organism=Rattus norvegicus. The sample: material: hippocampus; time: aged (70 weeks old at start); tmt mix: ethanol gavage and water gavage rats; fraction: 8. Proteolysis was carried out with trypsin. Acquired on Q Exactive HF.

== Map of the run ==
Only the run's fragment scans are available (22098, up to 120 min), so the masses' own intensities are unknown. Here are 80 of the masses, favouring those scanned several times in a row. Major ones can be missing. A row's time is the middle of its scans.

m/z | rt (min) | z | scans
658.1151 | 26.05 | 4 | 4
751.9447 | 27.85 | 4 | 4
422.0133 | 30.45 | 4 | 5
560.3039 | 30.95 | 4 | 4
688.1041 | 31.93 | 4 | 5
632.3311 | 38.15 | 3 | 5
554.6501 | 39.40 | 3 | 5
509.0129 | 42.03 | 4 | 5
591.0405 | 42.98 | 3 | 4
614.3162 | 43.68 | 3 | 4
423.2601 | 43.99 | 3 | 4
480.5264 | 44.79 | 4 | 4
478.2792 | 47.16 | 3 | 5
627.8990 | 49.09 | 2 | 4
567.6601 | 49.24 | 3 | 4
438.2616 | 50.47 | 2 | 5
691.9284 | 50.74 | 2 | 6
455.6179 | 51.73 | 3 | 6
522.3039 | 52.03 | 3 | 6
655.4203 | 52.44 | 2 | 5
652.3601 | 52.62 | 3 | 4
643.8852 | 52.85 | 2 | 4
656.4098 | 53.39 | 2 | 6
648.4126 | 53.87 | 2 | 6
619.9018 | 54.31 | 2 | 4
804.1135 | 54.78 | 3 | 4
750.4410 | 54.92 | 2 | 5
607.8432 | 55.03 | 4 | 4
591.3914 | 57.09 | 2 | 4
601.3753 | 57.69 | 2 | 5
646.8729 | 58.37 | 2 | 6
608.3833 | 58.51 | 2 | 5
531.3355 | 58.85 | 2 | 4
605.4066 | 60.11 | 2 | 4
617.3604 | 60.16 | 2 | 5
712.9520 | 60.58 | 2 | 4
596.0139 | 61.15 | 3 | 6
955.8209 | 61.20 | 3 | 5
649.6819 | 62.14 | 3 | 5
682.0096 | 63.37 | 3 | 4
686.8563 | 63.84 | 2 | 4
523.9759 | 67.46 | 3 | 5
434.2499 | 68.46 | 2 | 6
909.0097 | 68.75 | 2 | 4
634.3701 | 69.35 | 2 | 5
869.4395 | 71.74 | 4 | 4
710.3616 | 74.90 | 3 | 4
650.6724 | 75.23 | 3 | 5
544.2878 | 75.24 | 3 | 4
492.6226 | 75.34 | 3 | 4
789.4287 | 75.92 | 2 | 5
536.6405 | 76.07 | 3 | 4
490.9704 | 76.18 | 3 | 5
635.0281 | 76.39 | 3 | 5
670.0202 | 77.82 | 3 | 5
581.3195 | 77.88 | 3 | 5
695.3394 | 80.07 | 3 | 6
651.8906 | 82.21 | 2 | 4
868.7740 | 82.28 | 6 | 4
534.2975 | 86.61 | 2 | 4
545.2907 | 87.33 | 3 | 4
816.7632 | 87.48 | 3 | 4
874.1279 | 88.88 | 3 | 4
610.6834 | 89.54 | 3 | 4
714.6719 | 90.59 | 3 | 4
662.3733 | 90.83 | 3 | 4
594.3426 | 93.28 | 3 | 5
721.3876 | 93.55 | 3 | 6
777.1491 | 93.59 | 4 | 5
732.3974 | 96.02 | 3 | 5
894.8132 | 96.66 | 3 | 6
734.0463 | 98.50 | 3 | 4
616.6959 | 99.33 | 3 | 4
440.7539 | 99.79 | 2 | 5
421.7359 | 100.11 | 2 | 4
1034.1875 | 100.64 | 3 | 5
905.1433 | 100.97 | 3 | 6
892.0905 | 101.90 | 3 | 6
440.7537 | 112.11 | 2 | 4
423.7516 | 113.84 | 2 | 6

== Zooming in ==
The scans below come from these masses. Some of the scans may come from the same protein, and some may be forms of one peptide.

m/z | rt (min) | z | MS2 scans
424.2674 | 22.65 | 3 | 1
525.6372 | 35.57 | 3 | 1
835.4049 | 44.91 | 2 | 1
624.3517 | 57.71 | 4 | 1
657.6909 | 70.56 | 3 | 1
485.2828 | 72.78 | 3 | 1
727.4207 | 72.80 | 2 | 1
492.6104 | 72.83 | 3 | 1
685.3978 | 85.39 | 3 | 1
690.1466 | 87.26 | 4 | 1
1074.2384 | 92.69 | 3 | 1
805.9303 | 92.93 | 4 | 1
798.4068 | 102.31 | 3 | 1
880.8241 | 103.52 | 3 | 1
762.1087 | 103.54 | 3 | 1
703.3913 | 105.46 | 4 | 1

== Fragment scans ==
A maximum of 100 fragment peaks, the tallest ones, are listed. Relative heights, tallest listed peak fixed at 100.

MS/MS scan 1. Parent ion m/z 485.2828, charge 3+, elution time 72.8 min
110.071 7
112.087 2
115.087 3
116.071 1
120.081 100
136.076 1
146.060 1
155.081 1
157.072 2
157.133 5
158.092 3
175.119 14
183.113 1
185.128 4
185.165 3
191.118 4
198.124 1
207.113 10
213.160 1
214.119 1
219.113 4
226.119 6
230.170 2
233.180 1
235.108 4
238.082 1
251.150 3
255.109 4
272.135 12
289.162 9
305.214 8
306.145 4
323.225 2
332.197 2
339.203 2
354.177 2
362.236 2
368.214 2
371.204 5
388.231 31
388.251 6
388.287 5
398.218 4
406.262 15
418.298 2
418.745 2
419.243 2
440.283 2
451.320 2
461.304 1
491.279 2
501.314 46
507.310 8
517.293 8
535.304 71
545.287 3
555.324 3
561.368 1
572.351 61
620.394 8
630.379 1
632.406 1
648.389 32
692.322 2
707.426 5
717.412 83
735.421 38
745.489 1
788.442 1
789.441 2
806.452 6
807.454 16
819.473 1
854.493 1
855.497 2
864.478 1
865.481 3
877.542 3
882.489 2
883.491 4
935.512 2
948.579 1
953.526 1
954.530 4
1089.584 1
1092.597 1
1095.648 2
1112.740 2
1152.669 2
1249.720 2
Sequence: [+304.2071]-TELSFALVNR
Conf.: firm
Annotated peaks: 112.09 -> immonium R-NH3, 120.08 -> immonium F, 157.13 -> int(AL-CO), 158.09 -> y1-NH3, 175.12 -> y1, 185.13 -> int(AL), 185.17 -> int(LV-CO), 191.12 -> int(FA-CO), 207.11 -> int(SF-CO), 213.16 -> int(LV), 214.12 -> int(VN), 219.11 -> int(FA), 235.11 -> int(SF), 272.14 -> y2-NH3, 289.16 -> y2, 305.21 -> tag ion, 306.15 -> int(SFA), 332.20 -> int(FAL), 371.20 -> y3-NH3, 388.23 -> y3, 406.26 -> b1, 501.31 -> y4, 507.31 -> a2, 517.29 -> b2-H2O, 535.30 -> b2, 555.32 -> y5-NH3, 572.35 -> y5, 620.39 -> a3, 630.38 -> b3-H2O, 648.39 -> b3, 707.43 -> a4, 717.41 -> b4-H2O, 735.42 -> b4, 788.44 -> y7-H2O, 806.45 -> y7, 854.49 -> a5, 864.48 -> b5-H2O, 882.49 -> b5, 935.51 -> b6-H2O, 953.53 -> b6

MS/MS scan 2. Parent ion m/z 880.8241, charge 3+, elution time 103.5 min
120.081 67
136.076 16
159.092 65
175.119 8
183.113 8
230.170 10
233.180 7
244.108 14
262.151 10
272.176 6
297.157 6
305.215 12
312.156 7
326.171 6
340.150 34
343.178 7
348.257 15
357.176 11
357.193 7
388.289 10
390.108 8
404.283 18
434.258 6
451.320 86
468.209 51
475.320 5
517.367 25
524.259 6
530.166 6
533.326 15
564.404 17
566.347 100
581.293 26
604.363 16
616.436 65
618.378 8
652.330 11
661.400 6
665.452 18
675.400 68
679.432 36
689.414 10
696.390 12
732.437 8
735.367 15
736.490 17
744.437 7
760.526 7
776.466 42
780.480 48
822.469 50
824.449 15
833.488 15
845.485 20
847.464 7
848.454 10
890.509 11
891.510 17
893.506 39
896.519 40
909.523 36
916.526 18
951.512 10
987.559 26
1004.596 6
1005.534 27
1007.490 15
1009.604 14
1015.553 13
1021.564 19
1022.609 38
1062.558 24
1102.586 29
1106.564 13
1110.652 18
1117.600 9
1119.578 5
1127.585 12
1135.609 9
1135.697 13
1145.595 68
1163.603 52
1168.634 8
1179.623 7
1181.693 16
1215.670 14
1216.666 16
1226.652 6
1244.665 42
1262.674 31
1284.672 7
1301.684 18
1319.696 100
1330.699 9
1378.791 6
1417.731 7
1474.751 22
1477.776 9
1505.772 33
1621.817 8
Sequence: [+304.2071]-VLVC[+57.0215]GGDGTVGWILETIDK[+304.2071]
Conf.: firm
Annotated peaks: 159.09 -> immonium W, 244.11 -> int(GW), 305.22 -> tag ion, 343.18 -> int(VGW), 357.19 -> int(GWI), 390.11 -> int(C[+57.0215]GGD), 404.28 -> b1, 451.32 -> y1, 517.37 -> b2, 566.35 -> y2, 616.44 -> b3, 679.43 -> y3, 776.47 -> b4, 780.48 -> y4, 833.49 -> b5, 890.51 -> b6, 891.51 -> y5-H2O, 909.52 -> y5, 1004.60 -> y6-H2O, 1005.53 -> b7, 1022.61 -> y6, 1062.56 -> b8, 1135.61 -> a9, 1135.70 -> y7, 1145.60 -> b9-H2O, 1163.60 -> b9, 1244.67 -> b10-H2O, 1262.67 -> b10, 1301.68 -> b11-H2O, 1319.70 -> b11, 1378.79 -> y9, 1477.78 -> a12, 1505.77 -> b12
Likely co-fragmented peptide: [+304.2071]-EVAAFAQFGSDLDAATQQLLSR (3+, m/z 881.46): 175.12 -> y1, 262.15 -> y2, 533.33 -> b2, 604.36 -> b3, 675.40 -> b4, 744.44 -> y6, 822.47 -> b5, 845.49 -> y7, 893.51 -> b6, 916.53 -> y8, 987.56 -> y9, 1021.56 -> b7, 1102.59 -> y10, 1168.63 -> b8, 1215.67 -> y11, 1330.70 -> y12, 1417.73 -> y13, 1474.75 -> y14, 1621.82 -> y15

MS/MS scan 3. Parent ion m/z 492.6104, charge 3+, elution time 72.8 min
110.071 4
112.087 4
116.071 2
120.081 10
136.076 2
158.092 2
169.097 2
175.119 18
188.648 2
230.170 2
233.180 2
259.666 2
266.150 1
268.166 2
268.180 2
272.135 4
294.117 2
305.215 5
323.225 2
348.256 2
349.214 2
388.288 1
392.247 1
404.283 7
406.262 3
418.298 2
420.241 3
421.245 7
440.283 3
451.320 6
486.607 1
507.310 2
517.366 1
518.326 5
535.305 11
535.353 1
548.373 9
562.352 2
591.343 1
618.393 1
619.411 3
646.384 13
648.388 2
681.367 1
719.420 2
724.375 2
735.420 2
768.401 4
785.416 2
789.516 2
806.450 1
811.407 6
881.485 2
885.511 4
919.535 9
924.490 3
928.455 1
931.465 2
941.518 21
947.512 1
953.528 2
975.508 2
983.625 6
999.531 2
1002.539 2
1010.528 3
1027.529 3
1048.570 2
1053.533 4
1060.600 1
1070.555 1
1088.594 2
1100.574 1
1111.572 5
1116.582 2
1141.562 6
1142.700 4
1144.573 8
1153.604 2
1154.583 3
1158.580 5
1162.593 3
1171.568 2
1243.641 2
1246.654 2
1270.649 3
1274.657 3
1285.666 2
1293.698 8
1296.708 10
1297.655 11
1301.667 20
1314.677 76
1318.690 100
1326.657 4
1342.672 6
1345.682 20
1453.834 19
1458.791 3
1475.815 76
Sequence: [+304.2071]-TELSFALVNR with a sodium ion in place of a proton (+21.982 Da); the site is not settled
Conf.: tentative
Annotated peaks: 112.09 -> immonium R-NH3, 120.08 -> immonium F, 158.09 -> y1-NH3, 175.12 -> y1, 272.14 -> y2-NH3, 305.22 -> tag ion, 406.26 -> b1, 486.61 -> prec-H2O^3, 719.42 -> y6, 806.45 -> y7, 919.54 -> y8, 947.51 -> a6, 975.51 -> b6, 1053.53 -> y9-NH3, 1060.60 -> a7, 1070.56 -> y9, 1088.59 -> b7, 1475.82 -> prec

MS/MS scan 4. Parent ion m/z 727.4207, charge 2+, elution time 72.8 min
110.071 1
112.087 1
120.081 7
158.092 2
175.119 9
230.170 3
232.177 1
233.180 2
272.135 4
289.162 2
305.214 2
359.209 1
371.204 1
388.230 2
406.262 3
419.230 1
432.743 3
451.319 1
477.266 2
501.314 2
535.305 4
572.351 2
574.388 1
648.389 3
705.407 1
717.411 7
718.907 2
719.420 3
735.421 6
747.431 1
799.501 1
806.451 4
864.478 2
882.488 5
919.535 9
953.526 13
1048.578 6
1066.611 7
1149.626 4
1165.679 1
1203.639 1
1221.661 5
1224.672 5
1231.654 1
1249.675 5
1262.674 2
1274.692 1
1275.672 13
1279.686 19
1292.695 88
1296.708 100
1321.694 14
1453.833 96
Same neutral mass as scan 1, at another charge and at about the same time. Recurring here: scan 1's b5, b6, y1, y2, y3, y4, y5 and y7.
Sequence: [+304.2071]-TELSFALVNR
Conf.: firm
Annotated peaks: 112.09 -> immonium R-NH3, 120.08 -> immonium F, 158.09 -> y1-NH3, 175.12 -> y1, 272.14 -> y2-NH3, 289.16 -> y2, 305.21 -> tag ion, 371.20 -> y3-NH3, 388.23 -> y3, 406.26 -> b1, 419.23 -> int(LSFA), 501.31 -> y4, 535.31 -> b2, 572.35 -> y5, 648.39 -> b3, 717.41 -> b4-H2O, 718.91 -> prec-NH3^2, 719.42 -> y6, 735.42 -> b4, 806.45 -> y7, 864.48 -> b5-H2O, 882.49 -> b5, 919.54 -> y8, 953.53 -> b6, 1048.58 -> y9, 1066.61 -> b7, 1165.68 -> b8, 1453.83 -> prec

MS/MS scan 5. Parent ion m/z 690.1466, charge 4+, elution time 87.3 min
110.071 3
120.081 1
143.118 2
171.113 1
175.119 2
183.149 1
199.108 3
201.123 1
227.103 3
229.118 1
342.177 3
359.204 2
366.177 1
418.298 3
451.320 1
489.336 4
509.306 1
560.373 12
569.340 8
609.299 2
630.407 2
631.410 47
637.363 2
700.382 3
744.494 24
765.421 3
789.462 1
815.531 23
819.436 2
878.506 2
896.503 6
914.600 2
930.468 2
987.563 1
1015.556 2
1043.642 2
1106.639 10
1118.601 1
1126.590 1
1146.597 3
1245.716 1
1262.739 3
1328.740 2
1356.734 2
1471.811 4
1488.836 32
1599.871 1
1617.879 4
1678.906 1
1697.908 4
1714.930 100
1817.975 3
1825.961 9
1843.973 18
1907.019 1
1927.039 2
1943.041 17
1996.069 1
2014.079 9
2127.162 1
Sequence: [+304.2071]-LAAALAVEPEPERPIPVMPLPSR
Conf.: firm
Annotated peaks: 143.12 -> int(AV-CO), 171.11 -> int(AV), 175.12 -> y1, 199.11 -> int(EP-CO), 201.12 -> int(VE-CO), 227.10 -> int(EP), 229.12 -> int(VE), 342.18 -> y3-NH3, 359.20 -> y3, 418.30 -> b1, 489.34 -> b2, 560.37 -> b3, 569.34 -> y5, 609.30 -> int(PEPER), 631.41 -> b4, 700.38 -> y6, 744.49 -> b5, 815.53 -> b6, 896.50 -> y8, 914.60 -> b7, 1043.64 -> b8, 1106.64 -> y10, 1245.72 -> y11-NH3, 1262.74 -> y11, 1471.81 -> y13-NH3, 1488.84 -> y13, 1599.87 -> y14-H2O, 1617.88 -> y14, 1697.91 -> y15-NH3, 1714.93 -> y15, 1825.96 -> y16-H2O, 1843.97 -> y16, 1943.04 -> y17, 1996.07 -> y18-H2O, 2014.08 -> y18, 2127.16 -> y19

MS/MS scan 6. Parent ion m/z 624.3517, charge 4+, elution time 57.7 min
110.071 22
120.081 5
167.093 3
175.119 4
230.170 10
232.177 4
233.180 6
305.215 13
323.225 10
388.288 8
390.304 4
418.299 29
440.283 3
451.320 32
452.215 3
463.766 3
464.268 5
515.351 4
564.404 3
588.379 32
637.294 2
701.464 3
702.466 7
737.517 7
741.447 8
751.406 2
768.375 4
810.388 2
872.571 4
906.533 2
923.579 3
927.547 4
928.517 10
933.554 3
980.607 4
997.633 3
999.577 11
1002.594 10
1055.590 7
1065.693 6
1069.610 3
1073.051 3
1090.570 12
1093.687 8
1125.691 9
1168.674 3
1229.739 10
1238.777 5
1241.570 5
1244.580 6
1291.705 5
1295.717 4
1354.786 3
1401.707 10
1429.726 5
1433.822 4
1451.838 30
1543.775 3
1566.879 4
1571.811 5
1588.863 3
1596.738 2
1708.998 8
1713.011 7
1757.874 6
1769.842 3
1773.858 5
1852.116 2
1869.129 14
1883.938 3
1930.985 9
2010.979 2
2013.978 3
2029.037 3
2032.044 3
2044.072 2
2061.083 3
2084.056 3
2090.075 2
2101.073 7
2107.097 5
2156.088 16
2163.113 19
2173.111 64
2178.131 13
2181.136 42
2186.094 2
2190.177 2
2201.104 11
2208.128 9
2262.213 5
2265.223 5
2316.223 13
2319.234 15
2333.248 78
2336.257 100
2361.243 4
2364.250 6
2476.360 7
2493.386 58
Sequence: [+304.2071]-K[+304.2071]GEGLPNFDNNNIK[+304.2071] and a sodium ion in place of a proton (+21.982 Da), position not fixed by the fragments
Conf.: tentative
Annotated peaks: 120.08 -> immonium F, 305.22 -> tag ion, 451.32 -> y1, 564.40 -> y2, 737.52 -> b1, 906.53 -> y5, 923.58 -> b3, 980.61 -> b4, 1065.69 -> a5, 1093.69 -> b5, 1401.71 -> y9, 1451.84 -> b8, 1571.81 -> y11, 1588.86 -> b9, 1757.87 -> y13, 1930.99 -> b12, 2044.07 -> b13

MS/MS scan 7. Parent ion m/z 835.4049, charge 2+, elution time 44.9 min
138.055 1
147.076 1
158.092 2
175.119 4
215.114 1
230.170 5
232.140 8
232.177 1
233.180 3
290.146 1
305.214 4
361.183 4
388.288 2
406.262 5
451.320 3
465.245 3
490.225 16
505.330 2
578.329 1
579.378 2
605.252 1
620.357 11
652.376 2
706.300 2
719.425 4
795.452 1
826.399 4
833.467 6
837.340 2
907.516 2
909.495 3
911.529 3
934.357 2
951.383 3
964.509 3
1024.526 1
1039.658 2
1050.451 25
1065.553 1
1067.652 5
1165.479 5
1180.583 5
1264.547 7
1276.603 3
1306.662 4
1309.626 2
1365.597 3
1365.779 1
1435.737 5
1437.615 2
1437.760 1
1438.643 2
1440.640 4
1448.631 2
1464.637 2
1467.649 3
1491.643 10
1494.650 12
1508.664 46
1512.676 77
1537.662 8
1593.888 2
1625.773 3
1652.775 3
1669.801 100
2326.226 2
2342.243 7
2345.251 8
Sequence: [+304.2071]-TVDVNMTDEEGR
Conf.: firm
Annotated peaks: 158.09 -> y1-NH3, 175.12 -> y1, 215.11 -> y2-NH3, 232.14 -> y2, 305.21 -> tag ion, 361.18 -> y3, 406.26 -> b1, 490.23 -> y4, 505.33 -> b2, 605.25 -> y5, 620.36 -> b3, 706.30 -> y6, 719.43 -> b4, 826.40 -> prec-H2O^2, 833.47 -> b5, 837.34 -> y7, 934.36 -> y8-NH3, 951.38 -> y8, 964.51 -> b6, 1050.45 -> y9, 1065.55 -> b7, 1165.48 -> y10, 1180.58 -> b8, 1264.55 -> y11, 1309.63 -> b9, 1669.80 -> prec
Likely co-fragmented peptide: [+304.2071]-C[+57.0215]IGK[+304.2071]PGGSLDNSEQK[+304.2071] (3+, m/z 834.80): 451.32 -> y1, 578.33 -> b2, 579.38 -> y2, 795.45 -> y4, 909.50 -> y5, 1024.53 -> y6, 1067.65 -> b4, 1365.78 -> b8, 1435.74 -> y11, 1593.89 -> b10

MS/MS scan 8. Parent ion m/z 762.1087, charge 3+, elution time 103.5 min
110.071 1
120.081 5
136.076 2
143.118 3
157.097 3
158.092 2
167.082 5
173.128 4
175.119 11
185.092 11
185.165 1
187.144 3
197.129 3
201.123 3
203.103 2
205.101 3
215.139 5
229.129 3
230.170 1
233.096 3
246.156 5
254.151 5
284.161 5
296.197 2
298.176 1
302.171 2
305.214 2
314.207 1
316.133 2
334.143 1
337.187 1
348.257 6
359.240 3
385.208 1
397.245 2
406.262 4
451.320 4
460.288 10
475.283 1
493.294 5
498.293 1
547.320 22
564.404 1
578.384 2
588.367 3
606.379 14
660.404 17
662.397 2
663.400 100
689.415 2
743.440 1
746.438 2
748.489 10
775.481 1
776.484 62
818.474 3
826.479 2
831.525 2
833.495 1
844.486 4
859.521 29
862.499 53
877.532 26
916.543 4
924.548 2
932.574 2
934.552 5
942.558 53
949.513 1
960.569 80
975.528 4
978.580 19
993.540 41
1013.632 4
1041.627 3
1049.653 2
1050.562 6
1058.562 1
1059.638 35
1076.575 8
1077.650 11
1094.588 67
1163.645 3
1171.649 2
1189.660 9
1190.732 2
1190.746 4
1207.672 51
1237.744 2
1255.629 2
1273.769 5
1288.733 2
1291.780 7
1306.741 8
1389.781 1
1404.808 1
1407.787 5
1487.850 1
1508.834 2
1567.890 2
Sequence: [+304.2071]-TSLGITTVLTMTTLSTIAR
Conf.: firm
Annotated peaks: 158.09 -> y1-NH3, 173.13 -> int(SL-CO), 175.12 -> y1, 185.09 -> int(TT-H2O), 187.14 -> int(IT-CO), 197.13 -> int(IT-H2O), 201.12 -> int(SL), 203.10 -> int(TT), 205.10 -> int(TM-CO), 215.14 -> int(IT), 229.13 -> y2-NH3, 233.10 -> int(TM), 246.16 -> y2, 284.16 -> int(TTV-H2O), 296.20 -> int(TVL-H2O), 302.17 -> int(TTV), 305.21 -> tag ion, 314.21 -> int(TVL), 316.13 -> int(TMT-H2O), 334.14 -> int(TMT), 359.24 -> y3, 406.26 -> b1, 460.29 -> y4, 475.28 -> b2-H2O, 493.29 -> b2, 547.32 -> y5, 578.38 -> a3, 588.37 -> b3-H2O, 606.38 -> b3, 660.40 -> y6, 663.40 -> b4, 743.44 -> y7-H2O, 748.49 -> a5, 776.48 -> b5, 844.49 -> y8-H2O, 859.52 -> b6-H2O, 862.50 -> y8, 877.53 -> b6, 960.57 -> b7-H2O, 975.53 -> y9-H2O, 978.58 -> b7, 993.54 -> y9, 1049.65 -> a8, 1059.64 -> b8-H2O, 1076.58 -> y10-H2O, 1077.65 -> b8, 1094.59 -> y10, 1189.66 -> y11-H2O, 1190.73 -> b9, 1207.67 -> y11, 1273.77 -> b10-H2O, 1288.73 -> y12-H2O, 1291.78 -> b10, 1306.74 -> y12, 1389.78 -> y13-H2O, 1404.81 -> b11-H2O, 1407.79 -> y13, 1508.83 -> y14

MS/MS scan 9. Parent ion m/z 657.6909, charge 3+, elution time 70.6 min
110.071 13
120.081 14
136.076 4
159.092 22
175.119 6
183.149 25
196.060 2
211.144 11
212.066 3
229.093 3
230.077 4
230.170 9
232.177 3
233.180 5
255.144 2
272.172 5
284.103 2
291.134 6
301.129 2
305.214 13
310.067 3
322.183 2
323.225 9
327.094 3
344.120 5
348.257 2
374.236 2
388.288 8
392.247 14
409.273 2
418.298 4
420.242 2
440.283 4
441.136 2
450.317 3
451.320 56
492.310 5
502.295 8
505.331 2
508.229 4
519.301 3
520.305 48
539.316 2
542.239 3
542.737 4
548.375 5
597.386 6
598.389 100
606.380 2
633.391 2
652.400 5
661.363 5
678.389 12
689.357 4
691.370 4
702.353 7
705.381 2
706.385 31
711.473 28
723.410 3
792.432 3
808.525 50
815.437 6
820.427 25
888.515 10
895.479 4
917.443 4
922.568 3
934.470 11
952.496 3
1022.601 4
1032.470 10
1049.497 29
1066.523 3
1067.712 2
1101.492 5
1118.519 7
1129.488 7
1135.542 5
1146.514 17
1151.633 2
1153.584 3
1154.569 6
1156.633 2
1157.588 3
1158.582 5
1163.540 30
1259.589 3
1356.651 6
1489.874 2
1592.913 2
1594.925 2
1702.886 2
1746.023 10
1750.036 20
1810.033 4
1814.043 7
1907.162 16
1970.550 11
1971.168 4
Sequence: [+304.2071]-SQWNNDNPLFK[+304.2071]
Conf.: firm
Annotated peaks: 120.08 -> immonium F, 159.09 -> immonium W, 183.15 -> int(PL-CO), 211.14 -> int(PL), 229.09 -> int(NN), 230.08 -> int(ND), 301.13 -> int(WN), 305.21 -> tag ion, 344.12 -> int(NND), 392.25 -> b1, 451.32 -> y1, 492.31 -> a2, 502.30 -> b2-H2O, 519.30 -> y6^2, 520.31 -> b2, 598.39 -> y2, 678.39 -> a3, 689.36 -> b3-NH3, 706.39 -> b3, 711.47 -> y3, 792.43 -> a4, 808.53 -> y4, 820.43 -> b4, 917.44 -> b5-NH3, 922.57 -> y5, 934.47 -> b5, 1032.47 -> b6-NH3, 1049.50 -> b6, 1135.54 -> a7, 1146.51 -> b7-NH3, 1151.63 -> y7, 1163.54 -> b7, 1356.65 -> b9-NH3

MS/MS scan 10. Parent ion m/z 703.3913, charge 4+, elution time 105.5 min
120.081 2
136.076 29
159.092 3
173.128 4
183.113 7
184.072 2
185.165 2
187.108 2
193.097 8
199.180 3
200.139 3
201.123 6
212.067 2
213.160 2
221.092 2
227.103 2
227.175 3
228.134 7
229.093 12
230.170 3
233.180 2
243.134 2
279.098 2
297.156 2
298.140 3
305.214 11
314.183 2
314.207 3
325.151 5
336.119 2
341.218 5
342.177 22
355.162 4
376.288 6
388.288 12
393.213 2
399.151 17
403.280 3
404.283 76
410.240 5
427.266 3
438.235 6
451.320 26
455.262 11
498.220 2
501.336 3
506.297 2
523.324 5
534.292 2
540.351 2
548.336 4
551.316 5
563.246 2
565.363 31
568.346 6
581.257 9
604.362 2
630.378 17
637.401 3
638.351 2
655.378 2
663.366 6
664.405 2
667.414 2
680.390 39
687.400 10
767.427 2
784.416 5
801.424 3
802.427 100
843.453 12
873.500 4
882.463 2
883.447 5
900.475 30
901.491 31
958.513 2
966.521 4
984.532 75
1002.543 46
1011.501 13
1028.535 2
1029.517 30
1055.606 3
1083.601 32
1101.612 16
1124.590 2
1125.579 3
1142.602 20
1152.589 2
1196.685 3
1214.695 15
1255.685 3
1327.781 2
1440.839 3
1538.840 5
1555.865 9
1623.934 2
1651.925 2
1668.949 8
Sequence: [+304.2071]-VPEGDVTVILNNLLEGYDNK[+304.2071]
Conf.: firm
Annotated peaks: 136.08 -> immonium Y, 173.13 -> int(VT-CO), 183.11 -> int(VT-H2O), 185.17 -> int(VI-CO), 193.10 -> int(GY-CO), 199.18 -> int(IL-CO), 200.14 -> int(LN-CO), 201.12 -> int(VT), 213.16 -> int(VI), 221.09 -> int(GY), 227.10 -> int(PE), 227.18 -> int(IL), 228.13 -> int(LN), 229.09 -> int(NN), 243.13 -> int(LE), 279.10 -> int(YD), 305.21 -> tag ion, 314.21 -> int(TVI), 336.12 -> int(GYD), 341.22 -> int(ILN), 342.18 -> int(LNN), 376.29 -> a1, 399.15 -> int(PEGD), 404.28 -> b1, 451.32 -> y1, 455.26 -> int(ILNN), 498.22 -> int(PEGDV), 501.34 -> b2, 548.34 -> y2-NH3, 565.36 -> y2, 630.38 -> b3, 663.37 -> y3-NH3, 680.39 -> y3, 687.40 -> b4, 784.42 -> b5-H2O, 802.43 -> b5, 843.45 -> y4, 873.50 -> a6, 882.46 -> y5-H2O, 883.45 -> y5-NH3, 900.48 -> y5, 901.49 -> b6, 984.53 -> b7-H2O, 1002.54 -> b7, 1011.50 -> y6-H2O, 1029.52 -> y6, 1083.60 -> b8-H2O, 1101.61 -> b8, 1124.59 -> y7-H2O, 1125.58 -> y7-NH3, 1142.60 -> y7, 1196.69 -> b9-H2O, 1214.70 -> b9, 1255.69 -> y8, 1327.78 -> b10, 1538.84 -> b12-NH3, 1555.87 -> b12, 1651.93 -> b13-NH3, 1668.95 -> b13

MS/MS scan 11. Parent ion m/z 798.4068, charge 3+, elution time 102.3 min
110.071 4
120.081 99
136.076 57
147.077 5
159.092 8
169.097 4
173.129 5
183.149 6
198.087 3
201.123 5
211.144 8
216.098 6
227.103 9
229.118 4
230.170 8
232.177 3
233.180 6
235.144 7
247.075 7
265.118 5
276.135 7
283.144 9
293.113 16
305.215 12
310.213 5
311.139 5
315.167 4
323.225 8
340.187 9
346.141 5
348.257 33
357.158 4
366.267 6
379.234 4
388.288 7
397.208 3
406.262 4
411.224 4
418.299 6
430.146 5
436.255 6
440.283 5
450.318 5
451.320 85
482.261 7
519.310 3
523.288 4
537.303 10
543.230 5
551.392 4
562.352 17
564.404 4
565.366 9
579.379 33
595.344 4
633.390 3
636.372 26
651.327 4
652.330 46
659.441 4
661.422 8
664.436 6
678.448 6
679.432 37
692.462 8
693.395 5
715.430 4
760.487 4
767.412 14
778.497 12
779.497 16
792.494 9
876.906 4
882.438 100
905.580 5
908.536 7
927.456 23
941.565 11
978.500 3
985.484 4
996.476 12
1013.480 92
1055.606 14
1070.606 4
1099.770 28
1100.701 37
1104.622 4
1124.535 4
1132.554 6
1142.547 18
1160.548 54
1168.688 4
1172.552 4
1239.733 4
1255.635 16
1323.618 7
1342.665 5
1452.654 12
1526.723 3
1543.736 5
Sequence: [+304.2071]-TMVMDMFYEYVEVK[+304.2071]
Conf.: firm
Annotated peaks: 120.08 -> immonium F, 136.08 -> immonium Y, 201.12 -> int(VE-CO), 229.12 -> int(VE), 247.08 -> int(MD), 265.12 -> int(YE-CO), 283.14 -> int(FY-CO), 293.11 -> int(YE), 305.22 -> tag ion, 311.14 -> int(FY), 346.14 -> int(VMD), 406.26 -> b1, 451.32 -> y1, 537.30 -> b2, 636.37 -> b3, 661.42 -> y3-H2O, 679.43 -> y3, 760.49 -> y4-H2O, 767.41 -> b4, 778.50 -> y4, 882.44 -> b5, 941.57 -> y5, 985.48 -> y13-H2O^2, 1013.48 -> b6, 1070.61 -> y6, 1132.55 -> a7, 1142.55 -> b7-H2O, 1160.55 -> b7, 1323.62 -> b8, 1452.65 -> b9

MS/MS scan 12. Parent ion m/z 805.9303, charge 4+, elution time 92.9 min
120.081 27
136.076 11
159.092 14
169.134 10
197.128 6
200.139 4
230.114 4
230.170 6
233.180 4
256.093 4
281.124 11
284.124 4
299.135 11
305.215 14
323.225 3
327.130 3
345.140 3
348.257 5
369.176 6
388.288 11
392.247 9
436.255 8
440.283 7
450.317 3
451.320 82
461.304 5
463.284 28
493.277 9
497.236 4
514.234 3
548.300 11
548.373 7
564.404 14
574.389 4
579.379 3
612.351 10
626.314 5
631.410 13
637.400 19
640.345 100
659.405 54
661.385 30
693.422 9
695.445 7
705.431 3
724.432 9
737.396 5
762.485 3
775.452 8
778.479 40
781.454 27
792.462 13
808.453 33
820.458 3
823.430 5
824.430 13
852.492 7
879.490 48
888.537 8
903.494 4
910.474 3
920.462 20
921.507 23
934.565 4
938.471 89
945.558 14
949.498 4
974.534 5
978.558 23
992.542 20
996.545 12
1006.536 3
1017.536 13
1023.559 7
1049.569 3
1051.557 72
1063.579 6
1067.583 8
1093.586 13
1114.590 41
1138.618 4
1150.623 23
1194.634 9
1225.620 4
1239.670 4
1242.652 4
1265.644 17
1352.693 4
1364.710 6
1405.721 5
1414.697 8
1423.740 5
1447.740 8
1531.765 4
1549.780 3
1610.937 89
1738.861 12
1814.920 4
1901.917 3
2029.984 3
Sequence: [+304.2071]-QDLFAVDTQTGSITSLTAAGSAGSWK[+304.2071]
Conf.: firm
Annotated peaks: 120.08 -> immonium F, 159.09 -> immonium W, 305.22 -> tag ion, 327.13 -> int(DTQ-H2O), 345.14 -> int(DTQ), 451.32 -> y1, 548.30 -> b2, 637.40 -> y2, 661.39 -> b3, 724.43 -> y3, 781.45 -> y4, 808.45 -> b4, 852.49 -> y5, 879.49 -> b5, 921.51 -> y6-H2O, 978.56 -> b6, 996.55 -> y7, 1049.57 -> y8-H2O, 1067.58 -> y8, 1093.59 -> b7, 1138.62 -> y9, 1194.63 -> b8, 1239.67 -> y10, 1405.72 -> b10-H2O, 1423.74 -> b10, 1549.78 -> b12-H2O

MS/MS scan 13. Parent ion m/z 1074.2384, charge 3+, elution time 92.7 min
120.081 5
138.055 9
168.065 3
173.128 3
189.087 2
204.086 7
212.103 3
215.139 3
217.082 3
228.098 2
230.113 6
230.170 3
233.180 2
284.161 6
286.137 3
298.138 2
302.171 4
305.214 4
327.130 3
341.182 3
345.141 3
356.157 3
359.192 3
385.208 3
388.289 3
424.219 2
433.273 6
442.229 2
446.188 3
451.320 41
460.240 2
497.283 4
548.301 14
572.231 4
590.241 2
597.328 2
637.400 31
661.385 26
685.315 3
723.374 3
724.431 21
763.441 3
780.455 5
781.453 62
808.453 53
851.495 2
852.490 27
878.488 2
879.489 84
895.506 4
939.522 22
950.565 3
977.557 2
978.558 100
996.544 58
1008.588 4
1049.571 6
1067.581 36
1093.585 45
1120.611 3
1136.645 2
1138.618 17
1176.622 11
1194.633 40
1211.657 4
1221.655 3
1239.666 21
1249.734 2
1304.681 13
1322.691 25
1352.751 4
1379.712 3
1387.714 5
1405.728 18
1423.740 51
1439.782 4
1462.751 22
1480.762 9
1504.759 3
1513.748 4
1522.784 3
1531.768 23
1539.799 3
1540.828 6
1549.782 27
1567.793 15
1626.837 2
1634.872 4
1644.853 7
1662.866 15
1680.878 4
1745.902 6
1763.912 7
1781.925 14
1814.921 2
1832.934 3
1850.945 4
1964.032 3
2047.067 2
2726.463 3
Same neutral mass as scan 12, at another charge and at about the same time. The peaks in common include that scan's y2, y3, y4, y5, y7, y8, y9 and y10.
Sequence: [+304.2071]-QDLFAVDTQTGSITSLTAAGSAGSWK[+304.2071]
Conf.: firm
Annotated peaks: 120.08 -> immonium F, 189.09 -> int(TS), 212.10 -> int(TQ-H2O), 215.14 -> int(IT), 217.08 -> int(DT), 230.11 -> int(TQ), 284.16 -> int(SIT-H2O), 286.14 -> int(AVD), 302.17 -> int(SIT), 305.21 -> tag ion, 327.13 -> int(DTQ-H2O), 345.14 -> int(DTQ), 359.19 -> int(TGSI), 433.27 -> b1, 446.19 -> int(DTQT), 451.32 -> y1, 548.30 -> b2, 637.40 -> y2, 661.39 -> b3, 724.43 -> y3, 763.44 -> y4-H2O, 780.46 -> a4, 781.45 -> y4, 808.45 -> b4, 851.50 -> a5, 852.49 -> y5, 879.49 -> b5, 939.52 -> y6, 950.57 -> a6, 978.56 -> b6, 996.54 -> y7, 1049.57 -> y8-H2O, 1067.58 -> y8, 1093.59 -> b7, 1120.61 -> y9-H2O, 1138.62 -> y9, 1176.62 -> b8-H2O, 1194.63 -> b8, 1221.66 -> y10-H2O, 1239.67 -> y10, 1304.68 -> b9-H2O, 1322.69 -> b9, 1352.75 -> y11, 1405.73 -> b10-H2O, 1423.74 -> b10, 1439.78 -> y12, 1462.75 -> b11-H2O, 1480.76 -> b11, 1539.80 -> a12, 1540.83 -> y13, 1549.78 -> b12-H2O, 1567.79 -> b12, 1662.87 -> b13-H2O, 1680.88 -> b13, 1763.91 -> b14-H2O, 1781.93 -> b14, 1850.95 -> b15-H2O, 1964.03 -> b16-H2O

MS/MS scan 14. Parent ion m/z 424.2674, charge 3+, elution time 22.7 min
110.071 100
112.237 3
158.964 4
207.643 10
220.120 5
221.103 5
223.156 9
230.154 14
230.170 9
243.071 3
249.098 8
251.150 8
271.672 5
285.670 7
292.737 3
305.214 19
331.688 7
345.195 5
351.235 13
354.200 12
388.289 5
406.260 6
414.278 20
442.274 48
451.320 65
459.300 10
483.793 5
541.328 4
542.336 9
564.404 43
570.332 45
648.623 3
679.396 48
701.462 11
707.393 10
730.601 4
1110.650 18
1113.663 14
Sequence: [+42.0106]-MALIVHLK[+304.2071]
Conf.: good
Annotated peaks: 110.07 -> immonium H, 223.16 -> int(HL-CO), 251.15 -> int(HL), 305.21 -> tag ion, 345.20 -> b6-H2O^2, 351.24 -> y3^2, 354.20 -> b6^2, 451.32 -> y1, 542.34 -> a5, 564.40 -> y2, 570.33 -> b5, 679.40 -> a6, 701.46 -> y3, 707.39 -> b6

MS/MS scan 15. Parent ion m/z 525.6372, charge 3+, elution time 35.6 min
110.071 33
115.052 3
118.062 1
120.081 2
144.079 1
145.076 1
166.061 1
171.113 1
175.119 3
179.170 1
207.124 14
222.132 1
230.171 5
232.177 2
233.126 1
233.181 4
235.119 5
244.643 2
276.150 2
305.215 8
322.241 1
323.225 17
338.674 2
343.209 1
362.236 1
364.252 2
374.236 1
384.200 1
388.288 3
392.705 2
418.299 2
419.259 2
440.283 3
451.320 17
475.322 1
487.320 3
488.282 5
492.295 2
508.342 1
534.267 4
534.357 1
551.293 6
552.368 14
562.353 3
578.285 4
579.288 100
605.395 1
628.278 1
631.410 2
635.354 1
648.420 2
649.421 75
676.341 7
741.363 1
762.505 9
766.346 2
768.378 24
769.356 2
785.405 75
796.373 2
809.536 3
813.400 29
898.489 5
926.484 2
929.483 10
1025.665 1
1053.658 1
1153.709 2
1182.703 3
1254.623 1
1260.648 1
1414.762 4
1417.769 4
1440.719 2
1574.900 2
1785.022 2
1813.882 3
Sequence: [+304.2071]-C[+57.0215]NPHLPTK[+304.2071]
Conf.: firm
Annotated peaks: 110.07 -> immonium H, 207.12 -> int(PH-CO), 235.12 -> int(PH), 305.22 -> tag ion, 451.32 -> y1, 534.36 -> y2-H2O, 551.29 -> a2, 552.37 -> y2, 579.29 -> b2, 631.41 -> y3-H2O, 649.42 -> y3, 676.34 -> b3, 762.51 -> y4, 785.41 -> a4, 796.37 -> b4-NH3, 813.40 -> b4, 898.49 -> a5, 926.48 -> b5, 1574.90 -> prec

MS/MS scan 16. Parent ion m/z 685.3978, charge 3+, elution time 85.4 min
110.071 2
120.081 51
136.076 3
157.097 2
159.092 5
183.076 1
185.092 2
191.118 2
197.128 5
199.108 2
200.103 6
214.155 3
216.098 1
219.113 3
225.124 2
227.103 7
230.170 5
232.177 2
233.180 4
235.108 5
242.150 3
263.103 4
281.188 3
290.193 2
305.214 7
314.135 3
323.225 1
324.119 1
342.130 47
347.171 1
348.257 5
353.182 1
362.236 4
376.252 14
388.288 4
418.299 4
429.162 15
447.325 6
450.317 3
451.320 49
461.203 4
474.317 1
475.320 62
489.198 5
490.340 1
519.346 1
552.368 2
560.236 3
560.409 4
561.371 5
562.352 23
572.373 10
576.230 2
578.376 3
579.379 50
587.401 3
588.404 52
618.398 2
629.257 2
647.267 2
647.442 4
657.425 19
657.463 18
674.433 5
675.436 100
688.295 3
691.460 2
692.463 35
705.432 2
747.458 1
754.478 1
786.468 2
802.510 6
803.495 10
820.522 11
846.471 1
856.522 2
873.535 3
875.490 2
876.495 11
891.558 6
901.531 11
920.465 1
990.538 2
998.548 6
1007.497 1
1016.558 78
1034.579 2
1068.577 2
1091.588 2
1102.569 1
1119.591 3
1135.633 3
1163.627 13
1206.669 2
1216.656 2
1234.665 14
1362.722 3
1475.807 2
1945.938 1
Sequence: [+304.2071]-GLISPEDFAQLQK[+304.2071]
Conf.: firm
Annotated peaks: 120.08 -> immonium F, 157.10 -> int(SP-CO), 185.09 -> int(SP), 191.12 -> int(FA-CO), 199.11 -> int(PE-CO), 200.10 -> int(AQ), 214.16 -> int(QL-CO), 219.11 -> int(FA), 227.10 -> int(PE), 235.11 -> int(DF-CO), 242.15 -> int(QL), 263.10 -> int(DF), 290.19 -> y2^2, 305.21 -> tag ion, 314.14 -> int(SPE), 324.12 -> int(PED-H2O), 342.13 -> int(PED), 347.17 -> int(FAQ), 362.24 -> b1, 429.16 -> int(SPED), 447.33 -> a2, 451.32 -> y1, 475.32 -> b2, 489.20 -> int(PEDF), 560.24 -> int(PEDFA), 560.41 -> a3, 561.37 -> y2-H2O, 562.35 -> y2-NH3, 579.38 -> y2, 588.40 -> b3, 647.44 -> a4, 657.43 -> b4-H2O, 675.44 -> b4, 688.30 -> int(PEDFAQ), 692.46 -> y3, 754.48 -> b5-H2O, 802.51 -> y4-H2O, 803.50 -> y4-NH3, 820.52 -> y4, 873.54 -> a6, 891.56 -> y5, 901.53 -> b6, 998.55 -> b7-H2O, 1016.56 -> b7, 1135.63 -> y7-H2O, 1163.63 -> b8, 1206.67 -> a9, 1216.66 -> b9-H2O, 1234.67 -> b9, 1362.72 -> b10, 1475.81 -> b11

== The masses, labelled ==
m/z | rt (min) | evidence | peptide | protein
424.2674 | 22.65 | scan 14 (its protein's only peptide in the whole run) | [+42.0106]-MALIVHLK[+304.2071] | Otof (rests on one peptide)
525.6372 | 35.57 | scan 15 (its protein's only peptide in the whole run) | [+304.2071]-C[+57.0215]NPHLPTK[+304.2071] | Serinc2 (rests on one peptide)
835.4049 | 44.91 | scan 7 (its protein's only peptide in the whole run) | [+304.2071]-TVDVNMTDEEGR | Acbd6 (rests on one peptide)
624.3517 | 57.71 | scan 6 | [+304.2071]-K[+304.2071]GEGLPNFDNNNIK[+304.2071], carrying a sodium ion in place of a proton (+21.982 Da) at an undetermined site (only a guess) | Dnajb11, if the peptide is right
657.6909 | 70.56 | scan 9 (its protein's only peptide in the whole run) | [+304.2071]-SQWNNDNPLFK[+304.2071] | Itgb2 (rests on one peptide)
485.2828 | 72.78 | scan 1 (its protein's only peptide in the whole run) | [+304.2071]-TELSFALVNR | Fhit (rests on one peptide)
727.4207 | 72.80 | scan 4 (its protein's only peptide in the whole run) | [+304.2071]-TELSFALVNR | Fhit (rests on one peptide)
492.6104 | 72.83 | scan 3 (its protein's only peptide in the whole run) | [+304.2071]-TELSFALVNR with a sodium ion in place of a proton (+21.982 Da); the site is not settled (only a guess) | Fhit, if the peptide is right (rests on one peptide)
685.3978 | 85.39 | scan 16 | [+304.2071]-GLISPEDFAQLQK[+304.2071] | Dgka
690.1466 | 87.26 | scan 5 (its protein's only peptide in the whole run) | [+304.2071]-LAAALAVEPEPERPIPVMPLPSR | Mocs3 (rests on one peptide)
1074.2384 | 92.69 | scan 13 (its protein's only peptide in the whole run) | [+304.2071]-QDLFAVDTQTGSITSLTAAGSAGSWK[+304.2071] | Apeh (rests on one peptide)
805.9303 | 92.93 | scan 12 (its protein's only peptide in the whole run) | [+304.2071]-QDLFAVDTQTGSITSLTAAGSAGSWK[+304.2071] | Apeh (rests on one peptide)
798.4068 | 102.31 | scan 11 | [+304.2071]-TMVMDMFYEYVEVK[+304.2071] | Afg1l
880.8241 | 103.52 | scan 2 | [+304.2071]-VLVC[+57.0215]GGDGTVGWILETIDK[+304.2071] | Dgka
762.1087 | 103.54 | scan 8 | [+304.2071]-TSLGITTVLTMTTLSTIAR | Gabrg2 (or a close relative)
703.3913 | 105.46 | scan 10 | [+304.2071]-VPEGDVTVILNNLLEGYDNK[+304.2071] | Gabrg2

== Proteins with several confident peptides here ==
- Scans 2 and 16: 2 peptides of Diacylglycerol kinase alpha (Dgka, P51556). These scans cover residues 6-18 and 421-439 of its 727 residues.
- Scans 8 and 10: 2 peptides of Gamma-aminobutyric acid receptor subunit gamma-2 (Gabrg2, P18508). These scans cover residues 60-79 and 304-322 of its 466 residues. 1 of the peptides could also come from a close relative.